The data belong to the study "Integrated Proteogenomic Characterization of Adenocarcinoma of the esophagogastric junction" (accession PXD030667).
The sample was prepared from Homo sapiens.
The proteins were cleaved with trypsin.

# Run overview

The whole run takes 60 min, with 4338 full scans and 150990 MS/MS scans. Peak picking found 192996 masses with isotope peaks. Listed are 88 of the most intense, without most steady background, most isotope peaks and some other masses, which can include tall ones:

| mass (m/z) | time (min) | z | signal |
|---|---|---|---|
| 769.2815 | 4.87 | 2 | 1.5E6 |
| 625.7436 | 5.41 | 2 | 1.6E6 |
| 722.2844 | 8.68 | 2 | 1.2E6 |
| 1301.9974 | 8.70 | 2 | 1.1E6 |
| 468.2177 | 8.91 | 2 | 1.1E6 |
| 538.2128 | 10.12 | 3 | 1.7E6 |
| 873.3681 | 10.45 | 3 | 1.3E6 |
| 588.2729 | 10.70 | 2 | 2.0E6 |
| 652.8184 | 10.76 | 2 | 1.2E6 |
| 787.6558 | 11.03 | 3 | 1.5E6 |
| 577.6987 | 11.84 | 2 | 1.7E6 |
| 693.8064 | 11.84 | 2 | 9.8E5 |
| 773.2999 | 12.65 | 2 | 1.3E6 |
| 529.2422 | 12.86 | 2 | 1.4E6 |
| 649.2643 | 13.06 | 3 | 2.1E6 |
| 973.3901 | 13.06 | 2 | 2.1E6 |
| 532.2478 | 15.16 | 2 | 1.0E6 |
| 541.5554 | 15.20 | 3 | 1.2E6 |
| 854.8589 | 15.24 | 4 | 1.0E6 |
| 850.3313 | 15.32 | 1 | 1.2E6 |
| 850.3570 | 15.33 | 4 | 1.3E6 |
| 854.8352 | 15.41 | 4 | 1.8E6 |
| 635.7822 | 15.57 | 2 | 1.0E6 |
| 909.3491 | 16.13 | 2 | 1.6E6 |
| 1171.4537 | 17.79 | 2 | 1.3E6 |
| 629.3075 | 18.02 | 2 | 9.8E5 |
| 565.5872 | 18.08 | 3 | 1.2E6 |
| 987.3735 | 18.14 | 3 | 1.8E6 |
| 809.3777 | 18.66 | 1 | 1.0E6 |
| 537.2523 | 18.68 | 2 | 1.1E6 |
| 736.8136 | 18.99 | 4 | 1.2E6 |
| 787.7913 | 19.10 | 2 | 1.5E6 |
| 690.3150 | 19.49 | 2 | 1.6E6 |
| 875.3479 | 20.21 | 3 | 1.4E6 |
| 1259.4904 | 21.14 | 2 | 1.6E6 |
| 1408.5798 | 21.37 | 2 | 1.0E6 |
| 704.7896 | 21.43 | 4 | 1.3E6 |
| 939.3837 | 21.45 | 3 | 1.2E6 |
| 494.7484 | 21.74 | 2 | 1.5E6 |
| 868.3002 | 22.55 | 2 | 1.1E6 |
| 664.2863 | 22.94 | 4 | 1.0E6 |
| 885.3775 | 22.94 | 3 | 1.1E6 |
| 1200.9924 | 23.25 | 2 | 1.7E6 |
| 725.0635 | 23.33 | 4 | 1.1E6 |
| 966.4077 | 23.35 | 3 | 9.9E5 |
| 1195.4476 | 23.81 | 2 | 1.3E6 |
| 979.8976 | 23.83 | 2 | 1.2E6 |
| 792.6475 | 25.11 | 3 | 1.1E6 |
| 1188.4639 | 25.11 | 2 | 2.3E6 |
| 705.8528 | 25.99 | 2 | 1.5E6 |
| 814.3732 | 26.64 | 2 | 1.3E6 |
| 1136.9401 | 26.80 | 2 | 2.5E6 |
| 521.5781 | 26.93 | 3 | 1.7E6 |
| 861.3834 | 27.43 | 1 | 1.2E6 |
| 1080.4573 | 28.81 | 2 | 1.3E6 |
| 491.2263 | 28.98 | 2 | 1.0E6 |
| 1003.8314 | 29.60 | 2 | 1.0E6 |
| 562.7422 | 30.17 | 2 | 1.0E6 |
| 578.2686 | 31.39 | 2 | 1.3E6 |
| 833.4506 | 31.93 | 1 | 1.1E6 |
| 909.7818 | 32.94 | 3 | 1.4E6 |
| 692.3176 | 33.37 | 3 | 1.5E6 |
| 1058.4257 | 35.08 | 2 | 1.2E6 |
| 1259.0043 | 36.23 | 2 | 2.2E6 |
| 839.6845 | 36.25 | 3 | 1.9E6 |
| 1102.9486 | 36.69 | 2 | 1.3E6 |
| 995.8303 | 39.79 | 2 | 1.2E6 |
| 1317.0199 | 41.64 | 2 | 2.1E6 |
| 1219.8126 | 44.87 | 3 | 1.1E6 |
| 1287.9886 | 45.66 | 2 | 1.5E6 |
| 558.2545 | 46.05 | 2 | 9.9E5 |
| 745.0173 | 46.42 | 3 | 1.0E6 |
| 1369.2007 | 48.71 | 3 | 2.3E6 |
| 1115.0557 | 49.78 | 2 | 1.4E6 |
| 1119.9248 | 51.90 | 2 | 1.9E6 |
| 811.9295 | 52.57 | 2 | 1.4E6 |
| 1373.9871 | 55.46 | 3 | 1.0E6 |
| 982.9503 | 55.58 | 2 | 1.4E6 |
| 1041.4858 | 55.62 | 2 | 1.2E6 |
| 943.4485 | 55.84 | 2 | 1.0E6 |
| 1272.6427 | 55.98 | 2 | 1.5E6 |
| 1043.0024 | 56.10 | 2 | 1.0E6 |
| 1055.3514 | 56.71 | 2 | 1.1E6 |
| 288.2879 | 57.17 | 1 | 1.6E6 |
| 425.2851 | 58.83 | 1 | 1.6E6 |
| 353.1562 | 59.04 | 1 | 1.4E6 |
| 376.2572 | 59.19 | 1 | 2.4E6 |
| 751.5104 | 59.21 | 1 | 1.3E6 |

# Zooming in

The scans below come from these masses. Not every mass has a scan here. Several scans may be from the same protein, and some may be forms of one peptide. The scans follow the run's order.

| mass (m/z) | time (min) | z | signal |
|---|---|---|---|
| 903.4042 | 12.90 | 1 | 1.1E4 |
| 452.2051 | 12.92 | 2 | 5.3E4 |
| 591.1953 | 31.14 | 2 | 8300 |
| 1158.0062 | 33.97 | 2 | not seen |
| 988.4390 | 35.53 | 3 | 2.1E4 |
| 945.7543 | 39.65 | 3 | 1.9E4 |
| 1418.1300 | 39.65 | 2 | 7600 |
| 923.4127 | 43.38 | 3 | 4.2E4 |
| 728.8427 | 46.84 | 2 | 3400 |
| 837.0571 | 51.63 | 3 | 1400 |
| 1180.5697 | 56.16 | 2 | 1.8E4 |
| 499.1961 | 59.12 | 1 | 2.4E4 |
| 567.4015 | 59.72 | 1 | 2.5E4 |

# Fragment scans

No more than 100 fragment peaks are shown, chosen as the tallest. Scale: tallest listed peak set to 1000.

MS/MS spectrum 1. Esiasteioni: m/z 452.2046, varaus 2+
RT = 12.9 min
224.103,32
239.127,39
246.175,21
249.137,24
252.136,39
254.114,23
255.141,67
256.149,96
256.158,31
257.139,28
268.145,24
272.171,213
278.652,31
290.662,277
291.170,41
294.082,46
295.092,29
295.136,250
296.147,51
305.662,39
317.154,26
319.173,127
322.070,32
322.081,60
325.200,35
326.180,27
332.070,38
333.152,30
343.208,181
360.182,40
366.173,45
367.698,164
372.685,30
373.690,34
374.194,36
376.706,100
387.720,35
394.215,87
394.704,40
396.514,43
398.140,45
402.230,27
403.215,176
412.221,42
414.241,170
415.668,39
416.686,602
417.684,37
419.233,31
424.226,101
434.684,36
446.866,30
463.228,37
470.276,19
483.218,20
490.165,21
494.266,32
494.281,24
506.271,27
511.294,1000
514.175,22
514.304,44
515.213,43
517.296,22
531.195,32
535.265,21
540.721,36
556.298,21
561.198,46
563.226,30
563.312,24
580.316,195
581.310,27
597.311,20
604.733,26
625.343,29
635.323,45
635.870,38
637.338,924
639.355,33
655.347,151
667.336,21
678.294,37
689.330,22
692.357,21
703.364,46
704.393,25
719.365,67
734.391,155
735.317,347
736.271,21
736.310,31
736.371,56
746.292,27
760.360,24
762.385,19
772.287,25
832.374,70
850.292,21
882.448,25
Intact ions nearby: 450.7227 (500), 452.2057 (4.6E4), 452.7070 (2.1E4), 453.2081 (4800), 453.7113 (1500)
What it could be:
* APGS[Phospho]PAAPR, 99%
From: Neural proliferation differentiation and control protein 1 (NPDC1, Q9NQX5)
Fragment ions:
y2 272.171
y3 343.208
y4 414.241
y5 511.294
y5^2 256.149
y6 678.294
y7 735.317
y8 832.374
y8^2 416.686
b5 490.165
b6 561.198
y2-NH3 255.141
y3-NH3 326.180
y5-NH3 494.266
y6-H3PO4 580.316
y6-H3PO4^2 290.662
y7-H3PO4 637.338
y7-H3PO4^2 319.173
y8-H3PO4 734.391
y8-H3PO4^2 367.698
b4-H3PO4 295.136
b6-H3PO4 463.228
precursor-H3PO4^2 403.215

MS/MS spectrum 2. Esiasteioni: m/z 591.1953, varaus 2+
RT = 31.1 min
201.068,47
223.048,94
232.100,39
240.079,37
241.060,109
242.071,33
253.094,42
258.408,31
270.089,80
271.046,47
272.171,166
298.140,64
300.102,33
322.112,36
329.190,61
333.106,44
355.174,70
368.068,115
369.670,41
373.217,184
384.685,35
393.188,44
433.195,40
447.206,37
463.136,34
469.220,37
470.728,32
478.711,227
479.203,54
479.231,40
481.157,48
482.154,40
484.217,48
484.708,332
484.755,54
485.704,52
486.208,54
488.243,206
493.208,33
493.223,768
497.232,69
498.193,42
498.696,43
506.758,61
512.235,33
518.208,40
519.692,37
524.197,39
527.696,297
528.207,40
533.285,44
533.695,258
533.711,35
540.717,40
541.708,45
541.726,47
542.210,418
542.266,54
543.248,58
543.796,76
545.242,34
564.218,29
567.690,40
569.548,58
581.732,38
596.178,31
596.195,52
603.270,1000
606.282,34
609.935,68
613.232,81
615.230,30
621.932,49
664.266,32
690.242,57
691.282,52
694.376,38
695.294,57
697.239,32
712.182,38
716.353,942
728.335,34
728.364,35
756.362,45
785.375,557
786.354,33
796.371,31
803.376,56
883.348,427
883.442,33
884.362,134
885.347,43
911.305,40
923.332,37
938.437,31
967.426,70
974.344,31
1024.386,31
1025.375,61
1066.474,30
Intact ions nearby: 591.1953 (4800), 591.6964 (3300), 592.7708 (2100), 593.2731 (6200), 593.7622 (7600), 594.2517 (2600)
What it could be:
* S[Phospho]MS[Phospho]IDDTPR, 99%
From: Dedicator of cytokinesis protein 7 (DOCK7, Q96N67)
Fragment ions:
y2 272.171
y3 373.217
y4 488.243
y5 603.270
y6 716.353
y7 883.348
y7-H3PO4 785.375
y7-H3PO4^2 393.188
y8-H2O^2 498.696
b2-H3PO4 201.068
b3-H3PO4 368.068
b5-H3PO4 596.178
a2 271.046
precursor-H3PO4^2 542.210

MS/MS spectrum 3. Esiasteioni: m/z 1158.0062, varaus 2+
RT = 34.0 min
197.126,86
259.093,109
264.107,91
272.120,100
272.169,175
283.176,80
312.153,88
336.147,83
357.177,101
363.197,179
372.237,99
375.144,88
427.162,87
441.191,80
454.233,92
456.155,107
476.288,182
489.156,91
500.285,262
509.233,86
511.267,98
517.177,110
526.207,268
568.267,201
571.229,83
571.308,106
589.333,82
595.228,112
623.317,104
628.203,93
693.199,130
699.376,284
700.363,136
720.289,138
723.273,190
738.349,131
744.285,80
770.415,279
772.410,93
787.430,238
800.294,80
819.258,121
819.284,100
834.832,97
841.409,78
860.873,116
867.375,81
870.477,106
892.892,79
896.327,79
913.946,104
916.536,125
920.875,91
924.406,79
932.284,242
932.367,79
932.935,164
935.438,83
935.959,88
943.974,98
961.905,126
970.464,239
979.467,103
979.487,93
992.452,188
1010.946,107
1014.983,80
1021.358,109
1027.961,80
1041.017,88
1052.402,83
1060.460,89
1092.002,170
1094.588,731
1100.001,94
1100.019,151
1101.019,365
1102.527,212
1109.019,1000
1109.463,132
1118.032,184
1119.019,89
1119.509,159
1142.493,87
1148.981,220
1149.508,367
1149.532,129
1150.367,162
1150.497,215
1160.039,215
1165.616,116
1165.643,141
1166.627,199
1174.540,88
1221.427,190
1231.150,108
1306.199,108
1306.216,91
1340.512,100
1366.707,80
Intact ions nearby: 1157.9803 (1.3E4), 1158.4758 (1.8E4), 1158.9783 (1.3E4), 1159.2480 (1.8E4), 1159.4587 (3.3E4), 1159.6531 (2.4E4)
What it could be:
* EMAHGS[Phospho]QEAEAPGAVAGAAEVPR, 99%
From: NudC domain-containing protein 3 (NUDCD3, Q8IVD9)
Fragment ions:
y2 272.169
y4 500.285
y7 699.376
y8 770.415
y12 1094.588
y13 1165.643
y20^2 992.452
y21^2 1027.961
b5 526.207
b6 693.199
b9 1021.358
b10 1150.367
b11 1221.427
b6-H3PO4 595.228
b8-H2O 932.284
b10-H3PO4 1052.402
precursor-H3PO4^2 1109.019
precursor-NH3^2 1149.508

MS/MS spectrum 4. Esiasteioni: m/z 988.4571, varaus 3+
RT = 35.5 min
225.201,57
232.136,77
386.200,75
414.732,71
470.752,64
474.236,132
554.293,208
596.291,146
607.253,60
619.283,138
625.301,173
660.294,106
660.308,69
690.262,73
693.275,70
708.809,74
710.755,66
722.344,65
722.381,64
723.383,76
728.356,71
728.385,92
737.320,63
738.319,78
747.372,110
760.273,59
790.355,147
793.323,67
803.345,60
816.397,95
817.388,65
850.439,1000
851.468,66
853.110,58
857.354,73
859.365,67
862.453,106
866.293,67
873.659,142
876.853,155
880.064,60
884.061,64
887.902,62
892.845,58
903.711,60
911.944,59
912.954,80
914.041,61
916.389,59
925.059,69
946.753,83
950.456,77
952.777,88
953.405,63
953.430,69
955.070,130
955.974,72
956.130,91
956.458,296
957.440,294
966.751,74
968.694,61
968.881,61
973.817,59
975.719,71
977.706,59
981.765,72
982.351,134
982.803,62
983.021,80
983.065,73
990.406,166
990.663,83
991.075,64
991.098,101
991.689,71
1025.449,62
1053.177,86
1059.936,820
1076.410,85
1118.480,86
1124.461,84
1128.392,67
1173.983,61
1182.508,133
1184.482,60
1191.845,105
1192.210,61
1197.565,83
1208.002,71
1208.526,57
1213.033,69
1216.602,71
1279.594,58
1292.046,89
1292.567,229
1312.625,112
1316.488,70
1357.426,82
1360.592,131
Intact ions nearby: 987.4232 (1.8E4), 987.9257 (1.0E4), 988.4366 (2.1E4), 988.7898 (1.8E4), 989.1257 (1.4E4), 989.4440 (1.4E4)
What it could be:
* KEQTLQGAEEDEDLEGPPSYKPPT[Phospho]PK, 65%
* KEQTLQGAEEDEDLEGPPSY[Phospho]KPPTPK, 25%
From: Nectin-2 (NECTIN2, Q92692)
Fragment ions, taking the likeliest candidate:
y5 619.283
y6 747.372
y10^2 596.291
y20^2 1118.480
y21^2 1182.508
b3 386.200
b6 728.385
b13^2 737.320
b24^2 1360.592
y21-NH3^2 1173.983
b22-NH3^2 1213.033

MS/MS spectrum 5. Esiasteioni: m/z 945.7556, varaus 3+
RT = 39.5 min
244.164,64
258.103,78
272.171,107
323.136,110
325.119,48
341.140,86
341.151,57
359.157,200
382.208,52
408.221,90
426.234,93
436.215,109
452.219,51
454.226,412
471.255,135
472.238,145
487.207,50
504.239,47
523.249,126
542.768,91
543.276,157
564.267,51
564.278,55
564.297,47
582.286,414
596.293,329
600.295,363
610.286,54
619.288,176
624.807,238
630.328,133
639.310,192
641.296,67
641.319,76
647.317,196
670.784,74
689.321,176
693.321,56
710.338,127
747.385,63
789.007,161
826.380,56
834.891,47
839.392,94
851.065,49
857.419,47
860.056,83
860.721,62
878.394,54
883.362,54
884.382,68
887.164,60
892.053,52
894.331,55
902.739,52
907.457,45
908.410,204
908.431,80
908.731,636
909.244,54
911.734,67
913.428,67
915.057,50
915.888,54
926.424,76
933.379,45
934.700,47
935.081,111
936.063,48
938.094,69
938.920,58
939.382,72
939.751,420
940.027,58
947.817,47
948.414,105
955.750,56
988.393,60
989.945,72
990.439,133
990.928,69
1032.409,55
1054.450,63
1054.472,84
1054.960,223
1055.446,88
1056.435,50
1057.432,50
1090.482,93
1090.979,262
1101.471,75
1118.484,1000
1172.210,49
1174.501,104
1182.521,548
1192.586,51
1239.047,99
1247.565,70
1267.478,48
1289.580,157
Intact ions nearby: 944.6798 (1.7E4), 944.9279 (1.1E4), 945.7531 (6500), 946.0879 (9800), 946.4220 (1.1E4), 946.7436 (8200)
What it could be:
* EQTLQGAEEDEDLEGPPSY[Phospho]KPPTPK, 70%
* EQTLQGAEEDEDLEGPPSYKPPT[Phospho]PK, 15%
From: Nectin-2 (NECTIN2, Q92692)
Fragment ions, taking the likeliest candidate:
y2 244.164
y10^2 596.293
y11^2 624.807
y12^2 689.321
y17^2 989.945
y18^2 1054.450
y20^2 1118.484
y21^2 1182.521
y22^2 1239.047
y23^2 1289.580
y23^3 860.056
y24^3 902.739
b2 258.103
b3 359.157
b4 472.238
b5 600.295
b10 1101.471
b3-H2O 341.140
b4-H2O 454.226
b5-H2O 582.286
b6-H2O 639.310
b7-H2O 710.338
b8-H2O 839.392
precursor-H2O^3 939.751
int. QTLQ 471.255
y17^2 iso1 990.439

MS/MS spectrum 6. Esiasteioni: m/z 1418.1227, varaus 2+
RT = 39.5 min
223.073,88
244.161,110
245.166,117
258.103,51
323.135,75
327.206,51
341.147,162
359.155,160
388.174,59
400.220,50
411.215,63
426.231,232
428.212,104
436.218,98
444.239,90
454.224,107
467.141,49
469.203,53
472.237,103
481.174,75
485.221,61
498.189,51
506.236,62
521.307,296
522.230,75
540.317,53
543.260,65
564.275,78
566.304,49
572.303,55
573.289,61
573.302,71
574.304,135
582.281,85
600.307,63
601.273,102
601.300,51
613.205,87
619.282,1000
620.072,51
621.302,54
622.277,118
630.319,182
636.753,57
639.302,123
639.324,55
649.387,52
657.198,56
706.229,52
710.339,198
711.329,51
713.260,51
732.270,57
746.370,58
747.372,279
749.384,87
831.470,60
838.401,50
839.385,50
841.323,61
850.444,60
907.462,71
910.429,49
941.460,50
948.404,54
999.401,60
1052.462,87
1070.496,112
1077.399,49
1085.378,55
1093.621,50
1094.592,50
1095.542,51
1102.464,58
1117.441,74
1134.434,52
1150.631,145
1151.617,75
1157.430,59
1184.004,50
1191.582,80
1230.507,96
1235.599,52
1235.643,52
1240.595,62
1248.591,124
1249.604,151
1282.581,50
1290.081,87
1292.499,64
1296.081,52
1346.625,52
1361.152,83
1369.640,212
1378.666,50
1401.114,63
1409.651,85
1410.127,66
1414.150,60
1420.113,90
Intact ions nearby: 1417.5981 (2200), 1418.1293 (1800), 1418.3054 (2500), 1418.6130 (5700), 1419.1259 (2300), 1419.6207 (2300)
What it could be:
* EQTLQGAEEDEDLEGPPSYKPPT[Phospho]PK, 99%
From: Nectin-2 (NECTIN2, Q92692)
Fragment ions:
y2 244.161
y4 522.230
y5 619.282
y6 747.372
y7 910.429
y10 1191.582
y11 1248.591
b2 258.103
b3 359.155
b4 472.237
b5 600.307
b11 1230.507
y3-H3PO4 327.206
y5-H3PO4 521.307
y5-H2O 601.273
y6-H3PO4 649.387
y10-H3PO4 1093.621
y11-H3PO4 1150.631
y23-H3PO4^2 1240.595
b3-H2O 341.147
b4-H2O 454.224
b5-H2O 582.281
b6-H2O 639.302
b7-H2O 710.339
b7-NH3 711.329
b8-H2O 839.385
b24-H3PO4^2 1296.081
a5 572.303
int. TLQG 400.220
int. PPSYK 573.302
y11 iso1 1249.604

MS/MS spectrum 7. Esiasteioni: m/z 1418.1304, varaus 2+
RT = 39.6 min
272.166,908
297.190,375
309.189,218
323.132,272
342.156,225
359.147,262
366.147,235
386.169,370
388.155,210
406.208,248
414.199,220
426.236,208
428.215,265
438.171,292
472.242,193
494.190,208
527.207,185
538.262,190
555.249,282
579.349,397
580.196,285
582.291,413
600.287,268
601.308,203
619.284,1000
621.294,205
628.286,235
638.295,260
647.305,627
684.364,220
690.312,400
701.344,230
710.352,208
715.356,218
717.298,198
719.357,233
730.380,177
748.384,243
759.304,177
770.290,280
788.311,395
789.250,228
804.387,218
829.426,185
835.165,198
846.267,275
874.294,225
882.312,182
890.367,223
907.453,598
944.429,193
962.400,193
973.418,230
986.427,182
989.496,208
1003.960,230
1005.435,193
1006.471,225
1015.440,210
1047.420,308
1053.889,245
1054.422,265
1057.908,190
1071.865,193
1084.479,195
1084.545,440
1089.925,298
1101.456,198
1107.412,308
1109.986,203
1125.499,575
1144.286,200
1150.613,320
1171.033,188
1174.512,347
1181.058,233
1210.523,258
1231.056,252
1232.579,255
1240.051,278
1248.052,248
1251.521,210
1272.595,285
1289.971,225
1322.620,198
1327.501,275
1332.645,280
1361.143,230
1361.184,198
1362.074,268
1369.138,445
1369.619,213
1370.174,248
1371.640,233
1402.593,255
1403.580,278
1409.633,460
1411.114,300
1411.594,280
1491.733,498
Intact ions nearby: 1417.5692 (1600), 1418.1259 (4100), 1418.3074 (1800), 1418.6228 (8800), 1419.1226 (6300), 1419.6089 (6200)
Same precursor as scan 6 and at about the same time. Shared peaks include that scan's b3, b4 and y5.
What it could be:
* EQTLQGAEEDEDLEGPPSYKPPT[Phospho]PK, 85%
From: Nectin-2 (NECTIN2, Q92692)
Fragment ions:
y5 619.284
b3 359.147
b4 472.242
b5 600.287
b9 986.427
b10 1101.456
y11-H3PO4 1150.613
y20-NH3^2 1109.986
b5-H2O 582.291
b7-H2O 710.352
b12-H2O 1327.501
precursor-H3PO4^2 1369.138
precursor-NH3^2 1409.633

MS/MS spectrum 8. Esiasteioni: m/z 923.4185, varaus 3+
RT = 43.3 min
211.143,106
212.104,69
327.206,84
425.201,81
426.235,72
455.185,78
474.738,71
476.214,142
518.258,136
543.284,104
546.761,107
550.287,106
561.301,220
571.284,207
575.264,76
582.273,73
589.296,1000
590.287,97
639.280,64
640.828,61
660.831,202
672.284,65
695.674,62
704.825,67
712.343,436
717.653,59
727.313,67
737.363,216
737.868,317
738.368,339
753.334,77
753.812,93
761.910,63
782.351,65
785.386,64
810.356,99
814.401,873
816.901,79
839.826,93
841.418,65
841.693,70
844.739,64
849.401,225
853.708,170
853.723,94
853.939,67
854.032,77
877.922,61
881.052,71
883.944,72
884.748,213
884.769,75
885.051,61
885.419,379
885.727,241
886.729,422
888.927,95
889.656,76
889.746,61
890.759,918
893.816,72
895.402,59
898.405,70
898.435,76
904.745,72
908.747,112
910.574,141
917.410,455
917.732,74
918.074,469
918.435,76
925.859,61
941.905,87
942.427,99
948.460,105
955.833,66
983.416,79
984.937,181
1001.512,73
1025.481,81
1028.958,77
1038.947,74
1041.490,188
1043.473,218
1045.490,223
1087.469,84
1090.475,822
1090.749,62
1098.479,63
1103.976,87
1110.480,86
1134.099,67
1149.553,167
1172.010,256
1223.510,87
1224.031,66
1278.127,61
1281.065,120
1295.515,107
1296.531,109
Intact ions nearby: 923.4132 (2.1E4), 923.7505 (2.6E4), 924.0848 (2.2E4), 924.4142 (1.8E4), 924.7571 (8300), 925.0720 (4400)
What it could be:
* LPNTYPNSSS[Phospho]PGPGGLGGSVHYATMAR, 60%
* LPNTYPNSS[Phospho]SPGPGGLGGSVHYATMAR, 20%
* LPNTYPNS[Phospho]SSPGPGGLGGSVHYATMAR, 20%
From: Dedicator of cytokinesis protein 7 (DOCK7, Q96N67)
Fragment ions, taking the likeliest candidate:
y6 712.343
y7 849.401
y7^2 425.201
y8 948.460
y8^2 474.738
y9^2 518.258
y10^2 546.761
y11 1149.553
y15^2 737.363
y17^2 814.401
y20^2 984.937
y22^2 1090.475
y23^2 1172.010
y26^3 885.727
b2 211.143
b4 426.235
b5 589.296
b12 1295.515
b21^2 1028.958
b22^2 1110.480
y22-H3PO4^2 1041.490
b5-H2O 571.284
b10-H3PO4 1043.473
a5 561.301
precursor-H3PO4^3 890.759
precursor-H2O^3 917.410
precursor-NH3^3 917.732
int. PN 212.104
int. PNTY 476.214
y15^2 iso1 737.868
y15^2 iso2 738.368

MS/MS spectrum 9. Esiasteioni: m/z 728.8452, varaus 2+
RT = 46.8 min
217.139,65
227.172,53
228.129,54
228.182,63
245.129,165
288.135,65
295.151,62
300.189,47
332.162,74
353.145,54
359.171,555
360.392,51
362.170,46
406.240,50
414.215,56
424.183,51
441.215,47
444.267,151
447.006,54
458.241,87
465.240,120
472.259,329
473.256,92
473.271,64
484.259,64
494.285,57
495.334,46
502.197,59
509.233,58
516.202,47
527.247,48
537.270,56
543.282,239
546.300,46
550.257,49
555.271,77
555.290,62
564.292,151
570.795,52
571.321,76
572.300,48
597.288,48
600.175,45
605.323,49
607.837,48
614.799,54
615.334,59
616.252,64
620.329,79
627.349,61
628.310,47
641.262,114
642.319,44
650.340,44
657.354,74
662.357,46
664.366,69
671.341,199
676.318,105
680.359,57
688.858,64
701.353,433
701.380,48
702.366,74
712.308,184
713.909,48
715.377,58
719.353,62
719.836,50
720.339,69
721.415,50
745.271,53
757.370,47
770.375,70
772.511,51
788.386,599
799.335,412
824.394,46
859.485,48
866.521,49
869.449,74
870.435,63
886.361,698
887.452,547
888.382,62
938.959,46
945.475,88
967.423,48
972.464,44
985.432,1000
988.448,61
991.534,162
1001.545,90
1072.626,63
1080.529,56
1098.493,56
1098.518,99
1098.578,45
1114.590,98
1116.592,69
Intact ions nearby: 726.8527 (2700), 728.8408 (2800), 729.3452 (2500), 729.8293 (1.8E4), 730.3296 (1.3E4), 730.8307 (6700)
What it could be:
* LMNIVSSAGS[Phospho]LER, 99%
From: Dedicator of cytokinesis protein 7 (DOCK7, Q96N67)
Fragment ions:
y5 641.262
y6 712.308
y7 799.335
y8 886.361
y9 985.432
y10 1098.518
b2 245.129
b3 359.171
b4 472.259
b5 571.321
y5-H3PO4 543.282
y7-H3PO4 701.353
y8-H3PO4 788.386
y9-H3PO4 887.452
y9-H2O 967.423
y10-H2O 1080.529
y11-H3PO4 1114.590
a2 217.139
precursor-H2O^2 719.836
precursor-NH3^2 720.339
int. IVS 300.189
int. MNIV 458.241

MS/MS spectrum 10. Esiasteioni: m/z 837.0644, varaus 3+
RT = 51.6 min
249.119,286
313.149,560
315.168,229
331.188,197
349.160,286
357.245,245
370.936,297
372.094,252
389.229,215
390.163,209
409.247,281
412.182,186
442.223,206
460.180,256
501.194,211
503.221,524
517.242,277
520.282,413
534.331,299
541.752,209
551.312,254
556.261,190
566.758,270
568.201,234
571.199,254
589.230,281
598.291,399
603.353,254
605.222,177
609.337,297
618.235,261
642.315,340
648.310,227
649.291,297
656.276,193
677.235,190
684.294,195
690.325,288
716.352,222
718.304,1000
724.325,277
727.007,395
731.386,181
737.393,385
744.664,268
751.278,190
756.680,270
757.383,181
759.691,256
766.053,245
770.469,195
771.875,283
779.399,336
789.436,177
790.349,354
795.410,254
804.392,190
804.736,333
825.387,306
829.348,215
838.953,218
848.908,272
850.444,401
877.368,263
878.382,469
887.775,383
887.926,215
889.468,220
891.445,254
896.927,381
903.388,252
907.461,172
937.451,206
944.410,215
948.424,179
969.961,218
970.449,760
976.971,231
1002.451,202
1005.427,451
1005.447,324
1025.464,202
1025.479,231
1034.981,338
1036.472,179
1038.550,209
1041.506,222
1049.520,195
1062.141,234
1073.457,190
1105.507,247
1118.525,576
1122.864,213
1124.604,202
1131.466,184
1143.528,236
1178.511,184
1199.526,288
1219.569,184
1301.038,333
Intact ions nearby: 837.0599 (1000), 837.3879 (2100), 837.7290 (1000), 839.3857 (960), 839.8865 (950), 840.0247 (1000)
What it could be:
* LEAQEM[Oxidation]PSQLFTLGASEHS[Phospho]PLK, 95%
From: Nectin-2 (NECTIN2, Q92692)
Fragment ions:
y3 357.245
y6 790.349
y7 877.368
y8 948.424
y9 1005.447
y9^2 503.221
y10 1118.525
y11 1219.569
y14^2 804.392
y17^2 969.961
b4 442.223
b6 718.304
b10 1143.528
y7-H3PO4 779.399
y8-H3PO4 850.444
y9-H3PO4 907.461
y16-NH3^2 887.926
y18-H2O^2 1025.464
y19-H3PO4^2 1049.520
int. PSQ 313.149
int. M[Oxidation]PSQ 460.180

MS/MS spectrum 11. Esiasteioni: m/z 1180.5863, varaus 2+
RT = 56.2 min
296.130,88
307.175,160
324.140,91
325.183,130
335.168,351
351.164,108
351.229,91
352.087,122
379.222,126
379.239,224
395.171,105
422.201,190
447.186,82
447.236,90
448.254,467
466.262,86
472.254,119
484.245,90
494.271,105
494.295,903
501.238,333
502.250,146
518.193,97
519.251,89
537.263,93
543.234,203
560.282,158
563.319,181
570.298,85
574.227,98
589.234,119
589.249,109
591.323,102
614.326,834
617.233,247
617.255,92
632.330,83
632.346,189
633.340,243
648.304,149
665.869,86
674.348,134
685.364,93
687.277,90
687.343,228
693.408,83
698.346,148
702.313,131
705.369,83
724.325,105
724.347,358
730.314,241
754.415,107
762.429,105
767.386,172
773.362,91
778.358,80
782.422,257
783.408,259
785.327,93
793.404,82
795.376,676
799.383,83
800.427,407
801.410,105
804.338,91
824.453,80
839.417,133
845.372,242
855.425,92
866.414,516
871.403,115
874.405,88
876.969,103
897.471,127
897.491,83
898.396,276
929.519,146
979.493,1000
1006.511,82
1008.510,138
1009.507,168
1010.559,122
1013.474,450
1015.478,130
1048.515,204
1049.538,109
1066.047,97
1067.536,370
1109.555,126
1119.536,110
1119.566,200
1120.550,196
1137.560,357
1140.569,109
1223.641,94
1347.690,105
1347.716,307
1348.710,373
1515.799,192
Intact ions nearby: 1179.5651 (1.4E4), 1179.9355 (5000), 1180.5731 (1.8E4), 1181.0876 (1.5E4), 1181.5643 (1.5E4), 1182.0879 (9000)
What it could be:
* NPLFDHAALSAPLPAPSS[Phospho]PPALP, 95%
From: Neural proliferation differentiation and control protein 1 (NPDC1, Q9NQX5)
Fragment ions:
y5 494.295
y8 845.372
y10 1013.474
b3 325.183
b4 472.254
b6 724.347
b7 795.376
b8 866.414
b9 979.493
b11 1137.560
b13 1347.716
b13^2 674.348
b15 1515.799
y6-H3PO4 563.319
y7-H2O 730.314
y9-H2O 898.396
y20-H2O^2 1009.507
y21-H2O^2 1066.047
b3-H2O 307.175
b7-NH3 778.358
b10-H2O 1048.515
b11-H2O 1119.566
b11-NH3 1120.550
b11-H2O^2 560.282
a7 767.386
int. PSS[Phospho] 352.087
int. PAPSS[Phospho]P 617.233
b13 iso1 1348.710

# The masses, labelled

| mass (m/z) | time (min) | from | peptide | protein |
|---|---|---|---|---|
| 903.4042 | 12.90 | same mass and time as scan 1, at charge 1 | APGS[Phospho]PAAPR | NPDC1 |
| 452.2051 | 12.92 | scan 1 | APGS[Phospho]PAAPR | NPDC1 |
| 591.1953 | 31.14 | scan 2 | S[Phospho]MS[Phospho]IDDTPR | DOCK7 |
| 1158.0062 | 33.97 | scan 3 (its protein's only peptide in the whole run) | EMAHGS[Phospho]QEAEAPGAVAGAAEVPR | NUDCD3 (rests on one peptide) |
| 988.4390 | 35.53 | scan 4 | KEQTLQGAEEDEDLEGPPSYKPPT[Phospho]PK (site uncertain) | NECTIN2 |
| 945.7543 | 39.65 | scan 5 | EQTLQGAEEDEDLEGPPSY[Phospho]KPPTPK (site uncertain) | NECTIN2 |
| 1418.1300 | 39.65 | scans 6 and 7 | EQTLQGAEEDEDLEGPPSYKPPT[Phospho]PK | NECTIN2 |
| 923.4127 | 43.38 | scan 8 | LPNTYPNSSS[Phospho]PGPGGLGGSVHYATMAR (site uncertain) | DOCK7 |
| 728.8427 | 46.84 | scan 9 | LMNIVSSAGS[Phospho]LER | DOCK7 |
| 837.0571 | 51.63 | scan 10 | LEAQEM[Oxidation]PSQLFTLGASEHS[Phospho]PLK | NECTIN2 |
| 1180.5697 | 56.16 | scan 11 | NPLFDHAALSAPLPAPSS[Phospho]PPALP | NPDC1 |
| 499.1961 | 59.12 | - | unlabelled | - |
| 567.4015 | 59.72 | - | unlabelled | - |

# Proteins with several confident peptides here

- Scans 1 and 11: 2 peptides of Neural proliferation differentiation and control protein 1 (NPDC1, Q9NQX5). These scans cover residues 226-234 and 303-325 of its 325 residues.
- Scans 2, 8 and 9: 3 peptides of Dedicator of cytokinesis protein 7 (DOCK7, Q96N67). These scans cover residues 180-188, 405-417 and 855-881 of its 2140 residues.
- Scans 4, 5, 6, 7 and 10: 3 peptides of Nectin-2 (NECTIN2, Q92692). These scans cover residues 387-412 and 415-436 of its 538 residues.